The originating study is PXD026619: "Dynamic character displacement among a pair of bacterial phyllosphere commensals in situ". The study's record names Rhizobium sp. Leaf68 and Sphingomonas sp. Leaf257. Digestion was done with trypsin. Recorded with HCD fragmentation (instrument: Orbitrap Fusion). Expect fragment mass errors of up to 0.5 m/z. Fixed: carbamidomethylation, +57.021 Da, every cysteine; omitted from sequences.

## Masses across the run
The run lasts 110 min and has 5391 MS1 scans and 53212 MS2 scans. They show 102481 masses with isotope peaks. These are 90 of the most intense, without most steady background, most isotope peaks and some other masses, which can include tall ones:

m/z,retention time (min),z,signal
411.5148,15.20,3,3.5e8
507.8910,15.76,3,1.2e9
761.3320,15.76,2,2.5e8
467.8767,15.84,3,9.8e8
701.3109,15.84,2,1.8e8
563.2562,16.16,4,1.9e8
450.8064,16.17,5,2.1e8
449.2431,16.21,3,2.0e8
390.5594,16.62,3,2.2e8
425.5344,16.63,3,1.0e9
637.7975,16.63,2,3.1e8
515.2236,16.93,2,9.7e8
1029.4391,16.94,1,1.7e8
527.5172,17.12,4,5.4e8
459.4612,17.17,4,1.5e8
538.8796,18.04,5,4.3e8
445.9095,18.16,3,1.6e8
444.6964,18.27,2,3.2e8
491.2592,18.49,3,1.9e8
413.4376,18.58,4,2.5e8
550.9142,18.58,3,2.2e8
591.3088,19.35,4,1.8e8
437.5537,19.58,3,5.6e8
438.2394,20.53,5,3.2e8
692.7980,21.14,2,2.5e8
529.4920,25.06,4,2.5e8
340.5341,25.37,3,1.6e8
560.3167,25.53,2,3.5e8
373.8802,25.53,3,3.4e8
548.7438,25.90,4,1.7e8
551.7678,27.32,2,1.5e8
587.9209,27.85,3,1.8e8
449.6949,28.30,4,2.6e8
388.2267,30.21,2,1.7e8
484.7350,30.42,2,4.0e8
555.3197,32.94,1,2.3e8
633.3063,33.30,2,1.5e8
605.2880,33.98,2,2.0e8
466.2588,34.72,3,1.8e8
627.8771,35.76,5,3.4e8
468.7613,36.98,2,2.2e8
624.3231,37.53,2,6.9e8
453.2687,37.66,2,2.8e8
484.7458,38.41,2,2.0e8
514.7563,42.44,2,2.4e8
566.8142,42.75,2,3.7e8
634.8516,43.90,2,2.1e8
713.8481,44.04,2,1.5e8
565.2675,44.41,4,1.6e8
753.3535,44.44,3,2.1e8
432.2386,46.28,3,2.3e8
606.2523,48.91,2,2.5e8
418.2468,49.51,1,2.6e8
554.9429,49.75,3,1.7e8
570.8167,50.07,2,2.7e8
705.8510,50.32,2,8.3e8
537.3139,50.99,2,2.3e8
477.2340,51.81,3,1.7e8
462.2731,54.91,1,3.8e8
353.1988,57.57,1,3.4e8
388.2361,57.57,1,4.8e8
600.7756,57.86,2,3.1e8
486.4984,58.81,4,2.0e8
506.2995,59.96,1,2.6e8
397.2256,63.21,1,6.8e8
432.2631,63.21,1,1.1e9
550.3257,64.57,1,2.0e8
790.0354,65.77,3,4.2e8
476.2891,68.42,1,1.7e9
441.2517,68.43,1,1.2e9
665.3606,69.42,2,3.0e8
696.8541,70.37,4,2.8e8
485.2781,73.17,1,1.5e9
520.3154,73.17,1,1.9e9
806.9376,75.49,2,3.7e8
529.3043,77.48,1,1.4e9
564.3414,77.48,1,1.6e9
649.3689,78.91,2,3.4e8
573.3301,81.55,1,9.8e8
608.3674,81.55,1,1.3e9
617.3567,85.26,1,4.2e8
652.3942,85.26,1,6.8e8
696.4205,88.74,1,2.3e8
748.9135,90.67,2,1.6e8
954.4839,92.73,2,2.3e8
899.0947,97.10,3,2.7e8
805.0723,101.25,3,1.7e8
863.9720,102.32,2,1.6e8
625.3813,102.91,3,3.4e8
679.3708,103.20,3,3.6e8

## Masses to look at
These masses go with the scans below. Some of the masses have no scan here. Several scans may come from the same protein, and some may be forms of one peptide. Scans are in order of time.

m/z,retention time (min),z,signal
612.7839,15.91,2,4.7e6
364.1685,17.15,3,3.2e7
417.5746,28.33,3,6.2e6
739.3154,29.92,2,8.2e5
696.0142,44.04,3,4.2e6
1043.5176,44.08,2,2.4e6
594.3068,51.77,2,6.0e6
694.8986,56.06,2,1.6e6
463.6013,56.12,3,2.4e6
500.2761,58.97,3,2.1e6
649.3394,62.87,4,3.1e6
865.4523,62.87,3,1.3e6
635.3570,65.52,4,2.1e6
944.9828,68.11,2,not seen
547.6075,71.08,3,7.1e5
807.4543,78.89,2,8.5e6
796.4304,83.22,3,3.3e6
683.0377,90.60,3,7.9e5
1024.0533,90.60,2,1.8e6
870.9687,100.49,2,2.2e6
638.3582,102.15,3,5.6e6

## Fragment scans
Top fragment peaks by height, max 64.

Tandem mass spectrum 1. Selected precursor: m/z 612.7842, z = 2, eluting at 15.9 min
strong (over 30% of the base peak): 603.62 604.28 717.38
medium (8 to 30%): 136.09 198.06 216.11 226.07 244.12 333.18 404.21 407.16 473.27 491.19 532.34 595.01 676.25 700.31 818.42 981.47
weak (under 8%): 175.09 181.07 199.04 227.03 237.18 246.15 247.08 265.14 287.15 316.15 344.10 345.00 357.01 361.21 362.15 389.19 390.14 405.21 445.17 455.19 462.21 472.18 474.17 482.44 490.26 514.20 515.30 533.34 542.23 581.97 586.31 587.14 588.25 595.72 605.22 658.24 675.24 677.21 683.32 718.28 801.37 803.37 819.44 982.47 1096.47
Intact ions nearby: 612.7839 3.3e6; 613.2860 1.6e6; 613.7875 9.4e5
Potential peptides:
1. QDYTNAQASAR: confident
Protein: Efflux RND transporter periplasmic adaptor subunit (N4G62_15060, A0ABU5LUG2, Sphingomonas sanguinis)
Peak assignments: parent-H2O 2+ at 603.62, y7 at 717.38, immonium Y at 136.09, y4 at 404.21, y8 at 818.42, y5 at 532.34, y9 at 981.47, b2-H2O at 226.07, y3 at 333.18, b2 at 244.12, b4-NH3 at 491.19, b6-NH3 at 676.25, y7-NH3 at 700.31, b3 at 407.16, a2 at 216.11, y8 isotope at 819.44, y1 at 175.09, b3-NH3 at 390.14, b3-H2O at 389.19, y7 isotope at 718.28, y9 isotope at 982.47, y5-NH3 at 515.30, y6-NH3 at 586.31, y8-NH3 at 801.37, y10 at 1096.47, y2 at 246.15, y5 isotope at 533.34, b4-H2O at 490.26, b6-NH3 isotope at 677.21, y4 isotope at 405.21, y5-H2O at 514.20, b6-H2O at 675.24, y3-NH3 at 316.15, b7-H2O at 803.37

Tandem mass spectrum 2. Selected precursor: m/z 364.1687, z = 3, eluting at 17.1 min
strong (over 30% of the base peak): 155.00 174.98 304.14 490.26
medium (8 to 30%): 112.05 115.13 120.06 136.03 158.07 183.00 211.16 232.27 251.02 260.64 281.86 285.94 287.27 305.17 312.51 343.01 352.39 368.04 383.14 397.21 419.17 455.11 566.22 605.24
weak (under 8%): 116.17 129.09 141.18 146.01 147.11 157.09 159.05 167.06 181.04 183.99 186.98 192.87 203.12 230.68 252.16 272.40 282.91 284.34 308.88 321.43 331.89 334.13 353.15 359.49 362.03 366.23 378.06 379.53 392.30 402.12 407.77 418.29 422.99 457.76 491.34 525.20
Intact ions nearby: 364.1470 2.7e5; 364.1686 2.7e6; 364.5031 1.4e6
Potential peptides: no peptide assigned

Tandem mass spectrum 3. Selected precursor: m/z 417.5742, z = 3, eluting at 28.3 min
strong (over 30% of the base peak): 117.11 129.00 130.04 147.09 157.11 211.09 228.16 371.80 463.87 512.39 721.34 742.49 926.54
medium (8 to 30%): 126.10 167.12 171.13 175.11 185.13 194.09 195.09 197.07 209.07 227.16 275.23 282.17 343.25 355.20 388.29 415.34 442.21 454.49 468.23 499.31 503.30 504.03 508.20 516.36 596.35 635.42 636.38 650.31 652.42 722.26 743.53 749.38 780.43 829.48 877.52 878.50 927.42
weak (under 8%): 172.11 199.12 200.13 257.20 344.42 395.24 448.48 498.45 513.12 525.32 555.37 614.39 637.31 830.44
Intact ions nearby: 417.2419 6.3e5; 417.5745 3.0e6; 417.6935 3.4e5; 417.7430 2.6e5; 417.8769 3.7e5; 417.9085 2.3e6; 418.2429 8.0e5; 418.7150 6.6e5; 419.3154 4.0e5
Potential peptides:
1. VQPPSPEQLKK: confident
Protein: Efflux RND transporter periplasmic adaptor subunit (N4G62_15060, A0ABU5LUG2, Sphingomonas sanguinis)
Peak assignments: y9 2+ at 512.39, y6 at 742.49, b2-NH3 at 211.09, b2 at 228.16, y8 2+ at 463.87, y1 at 147.09, y8 at 926.54, y6 2+ at 371.80, y7 at 829.48, y8 isotope at 927.42, y2 at 275.23, y6 isotope at 743.53, y7 2+ at 415.34, y9-H2O 2+ at 503.30, y4 at 516.36, y3 at 388.29, y4-NH3 at 499.31, y4-H2O at 498.45, y2-H2O at 257.20, y7 isotope at 830.44

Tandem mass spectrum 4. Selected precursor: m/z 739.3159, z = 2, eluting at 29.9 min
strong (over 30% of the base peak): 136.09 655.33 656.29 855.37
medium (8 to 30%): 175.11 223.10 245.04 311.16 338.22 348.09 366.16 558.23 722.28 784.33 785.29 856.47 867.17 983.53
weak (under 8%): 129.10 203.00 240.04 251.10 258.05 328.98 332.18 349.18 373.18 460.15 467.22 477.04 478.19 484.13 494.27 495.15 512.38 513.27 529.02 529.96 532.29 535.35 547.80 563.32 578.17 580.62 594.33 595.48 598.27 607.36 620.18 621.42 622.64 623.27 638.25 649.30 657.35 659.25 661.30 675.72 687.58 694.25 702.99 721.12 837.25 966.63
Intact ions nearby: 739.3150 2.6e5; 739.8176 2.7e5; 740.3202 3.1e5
Potential peptides:
1. YSDEQAEPGYYR: confident
Protein: GH92 family glycosyl hydrolase (N4G62_05625, A0ABU5LNK7, Sphingomonas sanguinis)
Peak assignments: y5 at 655.33, y5 isotope at 656.29, y7 at 855.37, y7 isotope at 856.47, y8 at 983.53, y6 at 784.33, b3 at 366.16, y1 at 175.11, a2 at 223.10, y2 at 338.22, y4 at 558.23, b3-H2O at 348.09, a4 at 467.22, b2 at 251.10, b5 at 623.27, y5-NH3 at 638.25, b4 at 495.15, b6 at 694.25

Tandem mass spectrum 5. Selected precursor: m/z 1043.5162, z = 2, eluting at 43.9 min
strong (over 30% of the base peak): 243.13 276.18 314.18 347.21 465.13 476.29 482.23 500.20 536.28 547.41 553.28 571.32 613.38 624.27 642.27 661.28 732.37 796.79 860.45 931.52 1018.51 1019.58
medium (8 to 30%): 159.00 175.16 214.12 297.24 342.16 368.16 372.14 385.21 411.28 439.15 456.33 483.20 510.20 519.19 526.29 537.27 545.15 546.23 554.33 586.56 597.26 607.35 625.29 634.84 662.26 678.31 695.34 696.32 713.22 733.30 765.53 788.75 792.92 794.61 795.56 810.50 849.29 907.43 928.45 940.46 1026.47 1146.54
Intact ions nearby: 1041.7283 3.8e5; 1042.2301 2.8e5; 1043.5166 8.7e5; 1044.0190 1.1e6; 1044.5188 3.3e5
Potential peptides:
1. ASVNQAAANLQSAQANAEATR: confident
Protein: Efflux RND transporter periplasmic adaptor subunit (N4G62_15060, A0ABU5LUG2, Sphingomonas sanguinis)
Peak assignments: y10 at 1018.51, y3 at 347.21, y8 at 860.45, y7 at 732.37, y6 at 661.28, b6-H2O at 553.28, y4 at 476.29, y9 at 931.52, b5-H2O at 482.23, y5 at 547.41, b6 at 571.32, y10 isotope at 1019.58, y2 at 276.18, b5 at 500.20, b7 at 642.27, b7-H2O at 624.27, y7 isotope at 733.30, y6 isotope at 662.26, y1 at 175.16, y11 at 1146.54, b4 at 372.14, b10 at 940.46, b8-H2O at 695.34, b2 at 159.00

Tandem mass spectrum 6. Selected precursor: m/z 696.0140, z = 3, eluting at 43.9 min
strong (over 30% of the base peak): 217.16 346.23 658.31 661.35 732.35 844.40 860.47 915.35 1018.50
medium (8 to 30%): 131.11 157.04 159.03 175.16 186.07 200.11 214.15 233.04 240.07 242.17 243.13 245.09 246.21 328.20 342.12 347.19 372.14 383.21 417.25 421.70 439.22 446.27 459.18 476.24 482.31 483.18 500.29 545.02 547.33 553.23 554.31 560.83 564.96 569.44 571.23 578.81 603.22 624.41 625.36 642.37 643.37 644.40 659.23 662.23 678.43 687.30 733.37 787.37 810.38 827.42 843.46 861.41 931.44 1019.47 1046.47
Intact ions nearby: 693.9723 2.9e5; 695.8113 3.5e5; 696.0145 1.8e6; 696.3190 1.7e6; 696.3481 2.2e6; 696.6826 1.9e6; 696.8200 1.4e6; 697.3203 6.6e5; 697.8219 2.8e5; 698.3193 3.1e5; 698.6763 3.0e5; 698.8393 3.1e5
Same neutral mass as scan 5, at another charge and at about the same time. Shared peaks include that scan's y3, y4, y5, y6, y7, y8, y9 and y10.
Potential peptides:
1. ASVNQAAANLQSAQANAEATR: confident
Protein: Efflux RND transporter periplasmic adaptor subunit (N4G62_15060, A0ABU5LUG2, Sphingomonas sanguinis)
Peak assignments: y18 2+ at 915.35, y7 at 732.35, y6 at 661.35, y8 at 860.47, y10 at 1018.50, y9 at 931.44, y4 at 476.24, y5 at 547.33, y3 at 347.19, b9 at 827.42, y6-H2O at 643.37, y10 isotope at 1019.47, b5 at 500.29, y1 at 175.16, b6-NH3 at 554.31, y7 isotope at 733.37, y13 2+ at 687.30, b9-NH3 at 810.38, b2 at 159.03, y6 isotope at 662.23, b12-H2O 2+ at 569.44, b5-NH3 at 483.18, y8 isotope at 861.41, b7 at 642.37, a2 at 131.11, b4 at 372.14, b6 at 571.23

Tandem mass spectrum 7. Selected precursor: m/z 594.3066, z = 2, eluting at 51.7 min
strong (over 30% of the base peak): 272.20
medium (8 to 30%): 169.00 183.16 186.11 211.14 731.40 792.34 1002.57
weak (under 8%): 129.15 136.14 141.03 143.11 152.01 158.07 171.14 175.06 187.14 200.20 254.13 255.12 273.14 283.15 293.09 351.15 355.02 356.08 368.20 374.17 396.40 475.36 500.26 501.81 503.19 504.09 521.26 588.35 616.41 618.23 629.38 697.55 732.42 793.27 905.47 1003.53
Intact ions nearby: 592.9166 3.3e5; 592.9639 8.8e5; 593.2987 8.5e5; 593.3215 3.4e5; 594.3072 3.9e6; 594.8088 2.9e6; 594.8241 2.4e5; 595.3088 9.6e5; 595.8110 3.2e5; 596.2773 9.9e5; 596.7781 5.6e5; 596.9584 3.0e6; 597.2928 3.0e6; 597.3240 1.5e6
Potential peptides:
1. GQPLYEIDPR: confident
Protein: Efflux RND transporter periplasmic adaptor subunit (N4G62_15060, A0ABU5LUG2, Sphingomonas sanguinis)
Peak assignments: y2 at 272.20, y6 at 792.34, y8 at 1002.57, b2 at 186.11, b2-NH3 at 169.00, y5 at 629.38, y8 2+ at 501.81, y1 at 175.06, y8 isotope at 1003.53, y7 at 905.47, y2-H2O at 254.13, y6 isotope at 793.27, b3 at 283.15, immonium Y at 136.14, y4 at 500.26

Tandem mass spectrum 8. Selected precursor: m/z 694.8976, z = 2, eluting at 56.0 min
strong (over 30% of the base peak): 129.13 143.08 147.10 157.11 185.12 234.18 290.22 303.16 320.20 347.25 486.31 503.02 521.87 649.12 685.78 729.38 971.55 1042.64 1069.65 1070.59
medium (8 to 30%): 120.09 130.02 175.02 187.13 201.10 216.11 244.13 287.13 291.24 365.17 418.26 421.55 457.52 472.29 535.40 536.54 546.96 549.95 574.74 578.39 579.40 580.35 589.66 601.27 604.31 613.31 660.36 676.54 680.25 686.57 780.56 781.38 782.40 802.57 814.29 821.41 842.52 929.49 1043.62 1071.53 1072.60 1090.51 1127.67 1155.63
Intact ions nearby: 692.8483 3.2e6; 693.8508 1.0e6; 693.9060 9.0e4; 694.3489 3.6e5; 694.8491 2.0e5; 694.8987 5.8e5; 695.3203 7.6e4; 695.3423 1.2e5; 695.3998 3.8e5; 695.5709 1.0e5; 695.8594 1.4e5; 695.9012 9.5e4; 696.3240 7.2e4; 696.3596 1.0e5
Potential peptides:
1. YRPLAQIEAISK: confident
Protein: Efflux RND transporter periplasmic adaptor subunit (N4G62_15060, A0ABU5LUG2, Sphingomonas sanguinis)
Peak assignments: b9 at 1042.64, y2 at 234.18, b8 2+ at 486.31, b9 2+ at 521.87, b8 at 971.55, b2-NH3 at 303.16, y1 at 147.10, y10 at 1069.65, y1-H2O at 129.13, parent-H2O 2+ at 685.78, b6 at 729.38, y3 at 347.25, b2 at 320.20, y4 at 418.26, b10 at 1155.63, b7 at 842.52, y2-H2O at 216.11, b10 2+ at 578.39, a10 at 1127.67, b9 isotope at 1043.62, y10 2+ at 535.40, b5 at 601.27, y6 at 660.36

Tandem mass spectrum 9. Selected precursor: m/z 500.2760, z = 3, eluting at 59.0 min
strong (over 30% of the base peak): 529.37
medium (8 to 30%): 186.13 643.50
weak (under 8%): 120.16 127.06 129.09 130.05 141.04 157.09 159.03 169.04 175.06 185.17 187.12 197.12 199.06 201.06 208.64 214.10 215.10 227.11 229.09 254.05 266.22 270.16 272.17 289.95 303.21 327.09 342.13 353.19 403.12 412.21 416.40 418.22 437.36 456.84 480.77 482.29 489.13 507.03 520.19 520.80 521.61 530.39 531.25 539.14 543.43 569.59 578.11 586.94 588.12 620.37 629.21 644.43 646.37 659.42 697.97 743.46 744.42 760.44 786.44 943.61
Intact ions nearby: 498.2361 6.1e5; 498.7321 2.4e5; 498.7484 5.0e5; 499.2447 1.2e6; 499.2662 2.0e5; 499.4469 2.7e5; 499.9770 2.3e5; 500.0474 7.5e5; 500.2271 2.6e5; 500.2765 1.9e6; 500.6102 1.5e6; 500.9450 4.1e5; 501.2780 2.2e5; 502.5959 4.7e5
Potential peptides:
1. NVIDPSINFARPR: confident
Protein: GH92 family glycosyl hydrolase (N4G62_05625, A0ABU5LNK7, Sphingomonas sanguinis)
Peak assignments: y9 2+ at 529.37, a2 at 186.13, y11 2+ at 643.50, y10 2+ at 586.94, b2 at 214.10, y8 2+ at 480.77, b2-NH3 at 197.12

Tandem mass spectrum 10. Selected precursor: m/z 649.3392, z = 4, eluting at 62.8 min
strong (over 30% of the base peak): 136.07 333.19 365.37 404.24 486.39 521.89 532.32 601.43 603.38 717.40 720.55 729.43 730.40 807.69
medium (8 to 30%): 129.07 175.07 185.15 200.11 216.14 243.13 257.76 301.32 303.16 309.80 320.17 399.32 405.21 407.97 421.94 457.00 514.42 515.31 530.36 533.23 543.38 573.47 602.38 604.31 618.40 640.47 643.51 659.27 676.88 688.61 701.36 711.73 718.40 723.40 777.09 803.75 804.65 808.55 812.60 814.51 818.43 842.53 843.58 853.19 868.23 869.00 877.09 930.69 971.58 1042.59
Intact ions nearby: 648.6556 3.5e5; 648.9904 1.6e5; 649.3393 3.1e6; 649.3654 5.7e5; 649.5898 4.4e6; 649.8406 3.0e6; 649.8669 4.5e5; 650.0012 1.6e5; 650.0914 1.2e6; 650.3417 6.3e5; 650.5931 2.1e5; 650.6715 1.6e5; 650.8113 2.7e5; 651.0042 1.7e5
Relative to scan 8, this peptide measures about 1205.55 Da heavier. Shared peaks include scan 8's b2, b5, b6, b7, b8, b8 2+, b9 and b9 2+.
Potential peptides:
1. YRPLAQIEAISKQDYTNAQASAR: confident
Protein: Efflux RND transporter periplasmic adaptor subunit (N4G62_15060, A0ABU5LUG2, Sphingomonas sanguinis)
Peak assignments: b6 at 729.43, y4 at 404.24, y5 at 532.32, b14 2+ at 807.69, b6 2+ at 365.37, y6 at 603.38, b8 2+ at 486.39, y7 at 717.40, b6 isotope at 730.40, b9 2+ at 521.89, y3 at 333.19, immonium Y at 136.07, b5 at 601.43, y13 2+ at 720.55, y16 2+ at 877.09, b7 2+ at 421.94, y15 2+ at 812.60, b7 at 842.53, y8 at 818.43, y5 isotope at 533.23, y6 isotope at 604.31, y5-NH3 at 515.31, y1 at 175.07, b2-NH3 at 303.16, b7 isotope at 843.58, y12 2+ or b12-H2O 2+ at 676.88, b16-H2O 2+ at 930.69, b2 at 320.17, y4 isotope at 405.21, b9 at 1042.59, b5 2+ at 301.32, b4 at 530.36, y14 2+ at 777.09, b8 at 971.58, a7 at 814.51, y7 isotope at 718.40, b5 isotope at 602.38

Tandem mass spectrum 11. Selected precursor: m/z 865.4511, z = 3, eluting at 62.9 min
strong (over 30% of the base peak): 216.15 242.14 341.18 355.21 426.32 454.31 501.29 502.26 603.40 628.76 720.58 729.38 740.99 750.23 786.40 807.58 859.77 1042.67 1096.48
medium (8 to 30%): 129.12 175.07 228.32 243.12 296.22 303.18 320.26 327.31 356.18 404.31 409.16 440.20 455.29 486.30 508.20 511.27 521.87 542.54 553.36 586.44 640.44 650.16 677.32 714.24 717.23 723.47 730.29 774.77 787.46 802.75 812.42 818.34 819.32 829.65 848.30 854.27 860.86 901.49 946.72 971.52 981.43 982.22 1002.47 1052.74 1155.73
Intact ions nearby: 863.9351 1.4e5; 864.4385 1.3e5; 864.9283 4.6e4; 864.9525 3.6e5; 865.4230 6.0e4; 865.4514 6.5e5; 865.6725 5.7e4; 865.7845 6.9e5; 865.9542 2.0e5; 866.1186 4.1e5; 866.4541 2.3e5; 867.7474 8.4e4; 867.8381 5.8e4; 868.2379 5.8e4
Same neutral mass as scan 10, in a different charge state and at about the same time. The peaks in common include that scan's b14 2+, y1, y4, y6, y7, y8, y13 2+ and y15 2+.
Potential peptides:
1. YRPLAQIEAISKQDYTNAQASAR: confident
Protein: Efflux RND transporter periplasmic adaptor subunit (N4G62_15060, A0ABU5LUG2, Sphingomonas sanguinis)
Peak assignments: parent-H2O 3+ at 859.77, b14 2+ at 807.58, y10 at 1096.48, b13 2+ at 750.23, b9 at 1042.67, b6 at 729.38, y13 2+ at 720.58, b13-H2O 2+ at 740.99, y6 at 603.40, b9 2+ at 521.87, b2 at 320.26, y9 at 981.43, y8 at 818.34, b2-NH3 at 303.18, b8 2+ at 486.30, y7 at 717.23, y4 at 404.31, b10 at 1155.73, y15 2+ at 812.42, y1 at 175.07, b6 isotope at 730.29, y8 isotope at 819.32, b8 at 971.52

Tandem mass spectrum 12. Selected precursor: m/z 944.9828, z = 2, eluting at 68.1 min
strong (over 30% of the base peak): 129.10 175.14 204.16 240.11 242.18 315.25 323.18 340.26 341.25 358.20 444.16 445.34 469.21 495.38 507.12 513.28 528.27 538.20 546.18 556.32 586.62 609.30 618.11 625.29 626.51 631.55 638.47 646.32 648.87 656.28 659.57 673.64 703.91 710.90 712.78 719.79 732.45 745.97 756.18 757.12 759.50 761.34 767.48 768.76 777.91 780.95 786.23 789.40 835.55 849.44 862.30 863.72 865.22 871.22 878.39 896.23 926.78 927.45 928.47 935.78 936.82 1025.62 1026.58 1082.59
Potential peptides:
1. QTQQSAYGPPVWTLQGK: confident
Protein: GH92 family glycosyl hydrolase (N4G62_05625, A0ABU5LNK7, Sphingomonas sanguinis)
Peak assignments: parent-H2O 2+ at 935.78, y9 at 1025.62, y10 at 1082.59, y1-H2O at 129.10, y6 at 732.45, b3 at 358.20, b4-NH3 at 469.21, y8 at 928.47, y4 at 445.34, b7-H2O at 789.40, y2 at 204.16, y9 2+ at 513.28, y9 isotope at 1026.58

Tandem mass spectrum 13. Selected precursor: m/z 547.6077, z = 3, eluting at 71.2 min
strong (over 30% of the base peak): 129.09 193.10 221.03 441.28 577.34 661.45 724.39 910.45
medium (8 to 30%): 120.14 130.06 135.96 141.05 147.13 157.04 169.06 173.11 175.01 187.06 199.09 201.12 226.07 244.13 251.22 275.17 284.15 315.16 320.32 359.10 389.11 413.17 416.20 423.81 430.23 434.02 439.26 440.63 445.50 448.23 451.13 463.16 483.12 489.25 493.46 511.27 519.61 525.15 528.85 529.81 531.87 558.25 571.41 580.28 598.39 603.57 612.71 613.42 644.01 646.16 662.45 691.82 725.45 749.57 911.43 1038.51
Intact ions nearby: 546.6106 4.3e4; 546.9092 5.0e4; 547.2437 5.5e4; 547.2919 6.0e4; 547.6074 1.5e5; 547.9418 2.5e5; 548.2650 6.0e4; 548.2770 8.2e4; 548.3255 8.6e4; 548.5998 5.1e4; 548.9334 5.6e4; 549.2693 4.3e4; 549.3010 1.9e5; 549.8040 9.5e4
Potential peptides:
1. GYVPADKWFESVSR: confident
Protein: GH92 family glycosyl hydrolase (N4G62_05625, A0ABU5LNK7, Sphingomonas sanguinis)
Peak assignments: y11 2+ at 661.45, y11 3+ at 441.28, y6 at 724.39, y7 at 910.45, y5 at 577.34, b2 at 221.03, a2 at 193.10, y4 at 448.23, immonium Y at 135.96, immonium F at 120.14, y2-H2O at 244.13, y10 2+ at 612.71, y1 at 175.01, y4-H2O at 430.23, y6 isotope at 725.45, y7 isotope at 911.43, y8 at 1038.51

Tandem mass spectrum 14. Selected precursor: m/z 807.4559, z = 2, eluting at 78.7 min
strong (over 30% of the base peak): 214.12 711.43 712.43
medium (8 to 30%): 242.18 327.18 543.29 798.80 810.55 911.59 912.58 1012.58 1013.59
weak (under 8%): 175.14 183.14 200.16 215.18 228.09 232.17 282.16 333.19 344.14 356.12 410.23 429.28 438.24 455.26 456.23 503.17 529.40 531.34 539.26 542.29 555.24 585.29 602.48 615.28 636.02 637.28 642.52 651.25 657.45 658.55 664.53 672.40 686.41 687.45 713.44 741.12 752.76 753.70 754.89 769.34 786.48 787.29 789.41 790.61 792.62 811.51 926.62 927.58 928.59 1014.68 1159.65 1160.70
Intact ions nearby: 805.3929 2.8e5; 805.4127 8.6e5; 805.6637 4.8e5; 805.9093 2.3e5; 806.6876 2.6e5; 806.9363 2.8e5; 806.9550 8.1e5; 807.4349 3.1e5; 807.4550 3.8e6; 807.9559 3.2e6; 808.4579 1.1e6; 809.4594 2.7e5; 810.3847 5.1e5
Potential peptides:
1. VNLQFTTVPAPITGR: confident
Protein: Efflux RND transporter periplasmic adaptor subunit (N4G62_15060, A0ABU5LUG2, Sphingomonas sanguinis)
Peak assignments: y7 at 711.43, y7 isotope at 712.43, b2 at 214.12, y10 at 1012.58, y9 at 911.59, y8 at 810.55, y10 isotope at 1013.59, parent-H2O 2+ at 798.80, b3 at 327.18, y5 at 543.29, y9 isotope at 912.58, y8 isotope at 811.51, y3 at 333.19, b4 at 455.26, y1 at 175.14, b7-H2O at 786.48, b5-NH3 at 585.29, y11 at 1159.65, b4-NH3 at 438.24, b6-NH3 at 686.41, b7-H2O isotope at 787.29, y4-NH3 at 429.28, y2 at 232.17

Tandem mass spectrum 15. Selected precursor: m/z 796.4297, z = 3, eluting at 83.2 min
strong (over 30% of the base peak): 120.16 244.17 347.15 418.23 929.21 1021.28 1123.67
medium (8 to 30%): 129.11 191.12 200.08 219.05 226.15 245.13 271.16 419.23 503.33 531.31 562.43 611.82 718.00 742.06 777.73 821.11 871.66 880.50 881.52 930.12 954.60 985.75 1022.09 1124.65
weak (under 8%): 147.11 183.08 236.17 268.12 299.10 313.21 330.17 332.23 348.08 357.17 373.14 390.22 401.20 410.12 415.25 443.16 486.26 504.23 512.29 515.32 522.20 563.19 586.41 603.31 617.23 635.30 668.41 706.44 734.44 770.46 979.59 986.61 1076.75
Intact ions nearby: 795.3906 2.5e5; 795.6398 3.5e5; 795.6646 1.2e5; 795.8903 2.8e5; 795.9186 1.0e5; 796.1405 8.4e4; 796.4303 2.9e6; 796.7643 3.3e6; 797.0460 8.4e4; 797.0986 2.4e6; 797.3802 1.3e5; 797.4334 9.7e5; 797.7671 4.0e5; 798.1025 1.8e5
Potential peptides:
1. FAQAIDTSAFLVPQQAIARDPK: confident
Protein: Efflux RND transporter periplasmic adaptor subunit (N4G62_15060, A0ABU5LUG2, Sphingomonas sanguinis)
Peak assignments: y2 at 244.17, y17 2+ at 929.21, immonium F at 120.16, b3 at 347.15, b4 at 418.23, y19 2+ at 1021.28, y10 at 1123.67, y18 2+ at 985.75, b2 at 219.05, a2 at 191.12, y10 2+ at 562.43, y16 2+ at 871.66, y8-H2O at 880.50, y15 2+ at 821.11, y2-H2O at 226.15, y10 isotope at 1124.65, y14 2+ at 777.73, y13 2+ at 742.06, y1-H2O at 129.11, b4 isotope at 419.23, a5 at 503.33, y11 2+ at 611.82, b5 at 531.31, y12 2+ at 668.41, y1 at 147.11, b4-NH3 at 401.20, y5 at 586.41, a4 at 390.22, y7 at 770.46, b3-NH3 at 330.17, y4 at 515.32

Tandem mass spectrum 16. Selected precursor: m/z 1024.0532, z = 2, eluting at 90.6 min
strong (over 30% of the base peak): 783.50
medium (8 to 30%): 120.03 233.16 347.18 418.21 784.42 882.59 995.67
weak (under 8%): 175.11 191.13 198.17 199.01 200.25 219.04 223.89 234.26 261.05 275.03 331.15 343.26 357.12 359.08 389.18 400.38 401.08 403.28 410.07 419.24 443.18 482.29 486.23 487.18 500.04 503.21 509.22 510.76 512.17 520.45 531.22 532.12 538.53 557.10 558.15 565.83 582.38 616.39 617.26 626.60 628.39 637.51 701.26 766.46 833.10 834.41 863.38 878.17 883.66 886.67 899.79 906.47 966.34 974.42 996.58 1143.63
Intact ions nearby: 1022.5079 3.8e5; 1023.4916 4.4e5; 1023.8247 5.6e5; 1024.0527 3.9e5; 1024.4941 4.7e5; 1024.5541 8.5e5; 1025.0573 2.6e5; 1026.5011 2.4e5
Relative to scan 15, the neutral mass is about 340.18 Da lighter. Recurring here: scan 15's b2, b3, b4 and b5. Shifted by that mass: scan 15's y4 to 175.11 (y1 here), y10 to 783.50 (y7 here).
Potential peptides:
1. FAQAIDTSAFLVPQQAIAR: confident
Protein: Efflux RND transporter periplasmic adaptor subunit (N4G62_15060, A0ABU5LUG2, Sphingomonas sanguinis)
Peak assignments: y7 at 783.50, y7 isotope at 784.42, y8 at 882.59, b4 at 418.21, b3 at 347.18, y9 at 995.67, y1 at 175.11, y8 isotope at 883.66, b4 isotope at 419.24, a2 at 191.13, b5 at 531.22, b8 at 834.41, a5 at 503.21, y9 isotope at 996.58, b2 at 219.04, b6-H2O at 628.39, y7-NH3 at 766.46

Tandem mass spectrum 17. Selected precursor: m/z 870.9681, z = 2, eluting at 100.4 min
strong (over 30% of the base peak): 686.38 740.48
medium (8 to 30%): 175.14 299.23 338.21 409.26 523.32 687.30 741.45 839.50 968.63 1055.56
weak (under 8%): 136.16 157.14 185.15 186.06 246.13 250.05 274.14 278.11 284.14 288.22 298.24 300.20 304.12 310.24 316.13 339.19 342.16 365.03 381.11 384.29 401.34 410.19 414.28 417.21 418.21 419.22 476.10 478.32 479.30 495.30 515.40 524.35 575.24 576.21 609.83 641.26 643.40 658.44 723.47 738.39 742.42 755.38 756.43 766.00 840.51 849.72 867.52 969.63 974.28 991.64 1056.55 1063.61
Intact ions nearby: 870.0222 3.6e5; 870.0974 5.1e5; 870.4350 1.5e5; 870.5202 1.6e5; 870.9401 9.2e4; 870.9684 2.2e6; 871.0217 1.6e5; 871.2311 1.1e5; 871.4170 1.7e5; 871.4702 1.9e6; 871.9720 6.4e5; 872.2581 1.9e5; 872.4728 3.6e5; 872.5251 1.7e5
Potential peptides: none found

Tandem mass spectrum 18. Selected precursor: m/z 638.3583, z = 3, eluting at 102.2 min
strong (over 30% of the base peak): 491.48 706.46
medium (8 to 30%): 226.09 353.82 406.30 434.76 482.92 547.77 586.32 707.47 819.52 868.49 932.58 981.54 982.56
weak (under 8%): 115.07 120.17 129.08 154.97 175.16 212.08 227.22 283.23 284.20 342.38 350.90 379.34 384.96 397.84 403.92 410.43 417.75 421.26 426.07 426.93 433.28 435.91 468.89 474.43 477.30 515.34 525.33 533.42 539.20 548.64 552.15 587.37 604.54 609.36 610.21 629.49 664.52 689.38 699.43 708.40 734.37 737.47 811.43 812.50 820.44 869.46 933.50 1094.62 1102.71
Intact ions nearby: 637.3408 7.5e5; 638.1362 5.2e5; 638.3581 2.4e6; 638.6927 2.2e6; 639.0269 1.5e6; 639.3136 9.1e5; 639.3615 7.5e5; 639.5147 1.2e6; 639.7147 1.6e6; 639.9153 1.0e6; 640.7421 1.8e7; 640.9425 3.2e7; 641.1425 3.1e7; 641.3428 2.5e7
Potential peptides:
1. ARFPNPQGLLLPGMFVR: confident
Protein: Efflux RND transporter periplasmic adaptor subunit (N4G62_15060, A0ABU5LUG2, Sphingomonas sanguinis)
Peak assignments: y6 at 706.46, b9 2+ at 491.48, y6 isotope at 707.47, y6 2+ at 353.82, b5 at 586.32, y7 at 819.52, b8 2+ at 434.76, b8 at 868.49, b10 2+ at 547.77, b9 at 981.54, y8 at 932.58, b7 2+ at 406.30, y5 at 609.36, b5 isotope at 587.37, b8 isotope at 869.46, b11 2+ at 604.54, y1 at 175.16, b7 at 811.43, b10 at 1094.62, y3 at 421.26, y10 at 1102.71, y5 isotope at 610.21, y8 isotope at 933.50, b7 isotope at 812.50, y6-NH3 at 689.38, y12 2+ at 664.52, immonium F at 120.17

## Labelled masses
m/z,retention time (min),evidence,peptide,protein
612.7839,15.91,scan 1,QDYTNAQASAR,Efflux RND transporter periplasmic adaptor subunit (A0ABU5LUG2)
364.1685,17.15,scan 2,no label,-
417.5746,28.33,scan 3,VQPPSPEQLKK,Efflux RND transporter periplasmic adaptor subunit (A0ABU5LUG2)
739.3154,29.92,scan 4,YSDEQAEPGYYR,GH92 family glycosyl hydrolase (A0ABU5LNK7)
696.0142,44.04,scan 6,ASVNQAAANLQSAQANAEATR,Efflux RND transporter periplasmic adaptor subunit (A0ABU5LUG2)
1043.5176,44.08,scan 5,ASVNQAAANLQSAQANAEATR,Efflux RND transporter periplasmic adaptor subunit (A0ABU5LUG2)
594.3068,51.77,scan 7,GQPLYEIDPR,Efflux RND transporter periplasmic adaptor subunit (A0ABU5LUG2)
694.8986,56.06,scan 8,YRPLAQIEAISK,Efflux RND transporter periplasmic adaptor subunit (A0ABU5LUG2)
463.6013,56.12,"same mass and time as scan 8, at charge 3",YRPLAQIEAISK,Efflux RND transporter periplasmic adaptor subunit (A0ABU5LUG2)
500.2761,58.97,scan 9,NVIDPSINFARPR,GH92 family glycosyl hydrolase (A0ABU5LNK7)
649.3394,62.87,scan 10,YRPLAQIEAISKQDYTNAQASAR,Efflux RND transporter periplasmic adaptor subunit (A0ABU5LUG2)
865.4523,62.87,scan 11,YRPLAQIEAISKQDYTNAQASAR,Efflux RND transporter periplasmic adaptor subunit (A0ABU5LUG2)
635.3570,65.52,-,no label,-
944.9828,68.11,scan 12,QTQQSAYGPPVWTLQGK,GH92 family glycosyl hydrolase (A0ABU5LNK7)
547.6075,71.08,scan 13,GYVPADKWFESVSR,GH92 family glycosyl hydrolase (A0ABU5LNK7)
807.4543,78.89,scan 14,VNLQFTTVPAPITGR,Efflux RND transporter periplasmic adaptor subunit (A0ABU5LUG2)
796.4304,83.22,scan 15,FAQAIDTSAFLVPQQAIARDPK,Efflux RND transporter periplasmic adaptor subunit (A0ABU5LUG2)
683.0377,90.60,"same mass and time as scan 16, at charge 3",FAQAIDTSAFLVPQQAIAR,Efflux RND transporter periplasmic adaptor subunit (A0ABU5LUG2)
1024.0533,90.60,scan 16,FAQAIDTSAFLVPQQAIAR,Efflux RND transporter periplasmic adaptor subunit (A0ABU5LUG2)
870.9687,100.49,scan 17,no label,-
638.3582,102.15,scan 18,ARFPNPQGLLLPGMFVR,Efflux RND transporter periplasmic adaptor subunit (A0ABU5LUG2)

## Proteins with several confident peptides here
- Scans 1, 3, 5, 6, 7, 8, 10, 11, 14, 15, 16 and 18: 10 peptides of Efflux RND transporter periplasmic adaptor subunit (N4G62_15060, A0ABU5LUG2, Sphingomonas sanguinis). These scans cover residues 87-96, 100-120, 126-148, 166-180, 274-290, 293-314 and 380-390 of its 399 residues.
- Scans 4, 9, 12 and 13: 4 peptides of GH92 family glycosyl hydrolase (N4G62_05625, A0ABU5LNK7, Sphingomonas sanguinis). These scans cover residues 126-137, 391-407, 465-478 and 514-526 of its 770 residues.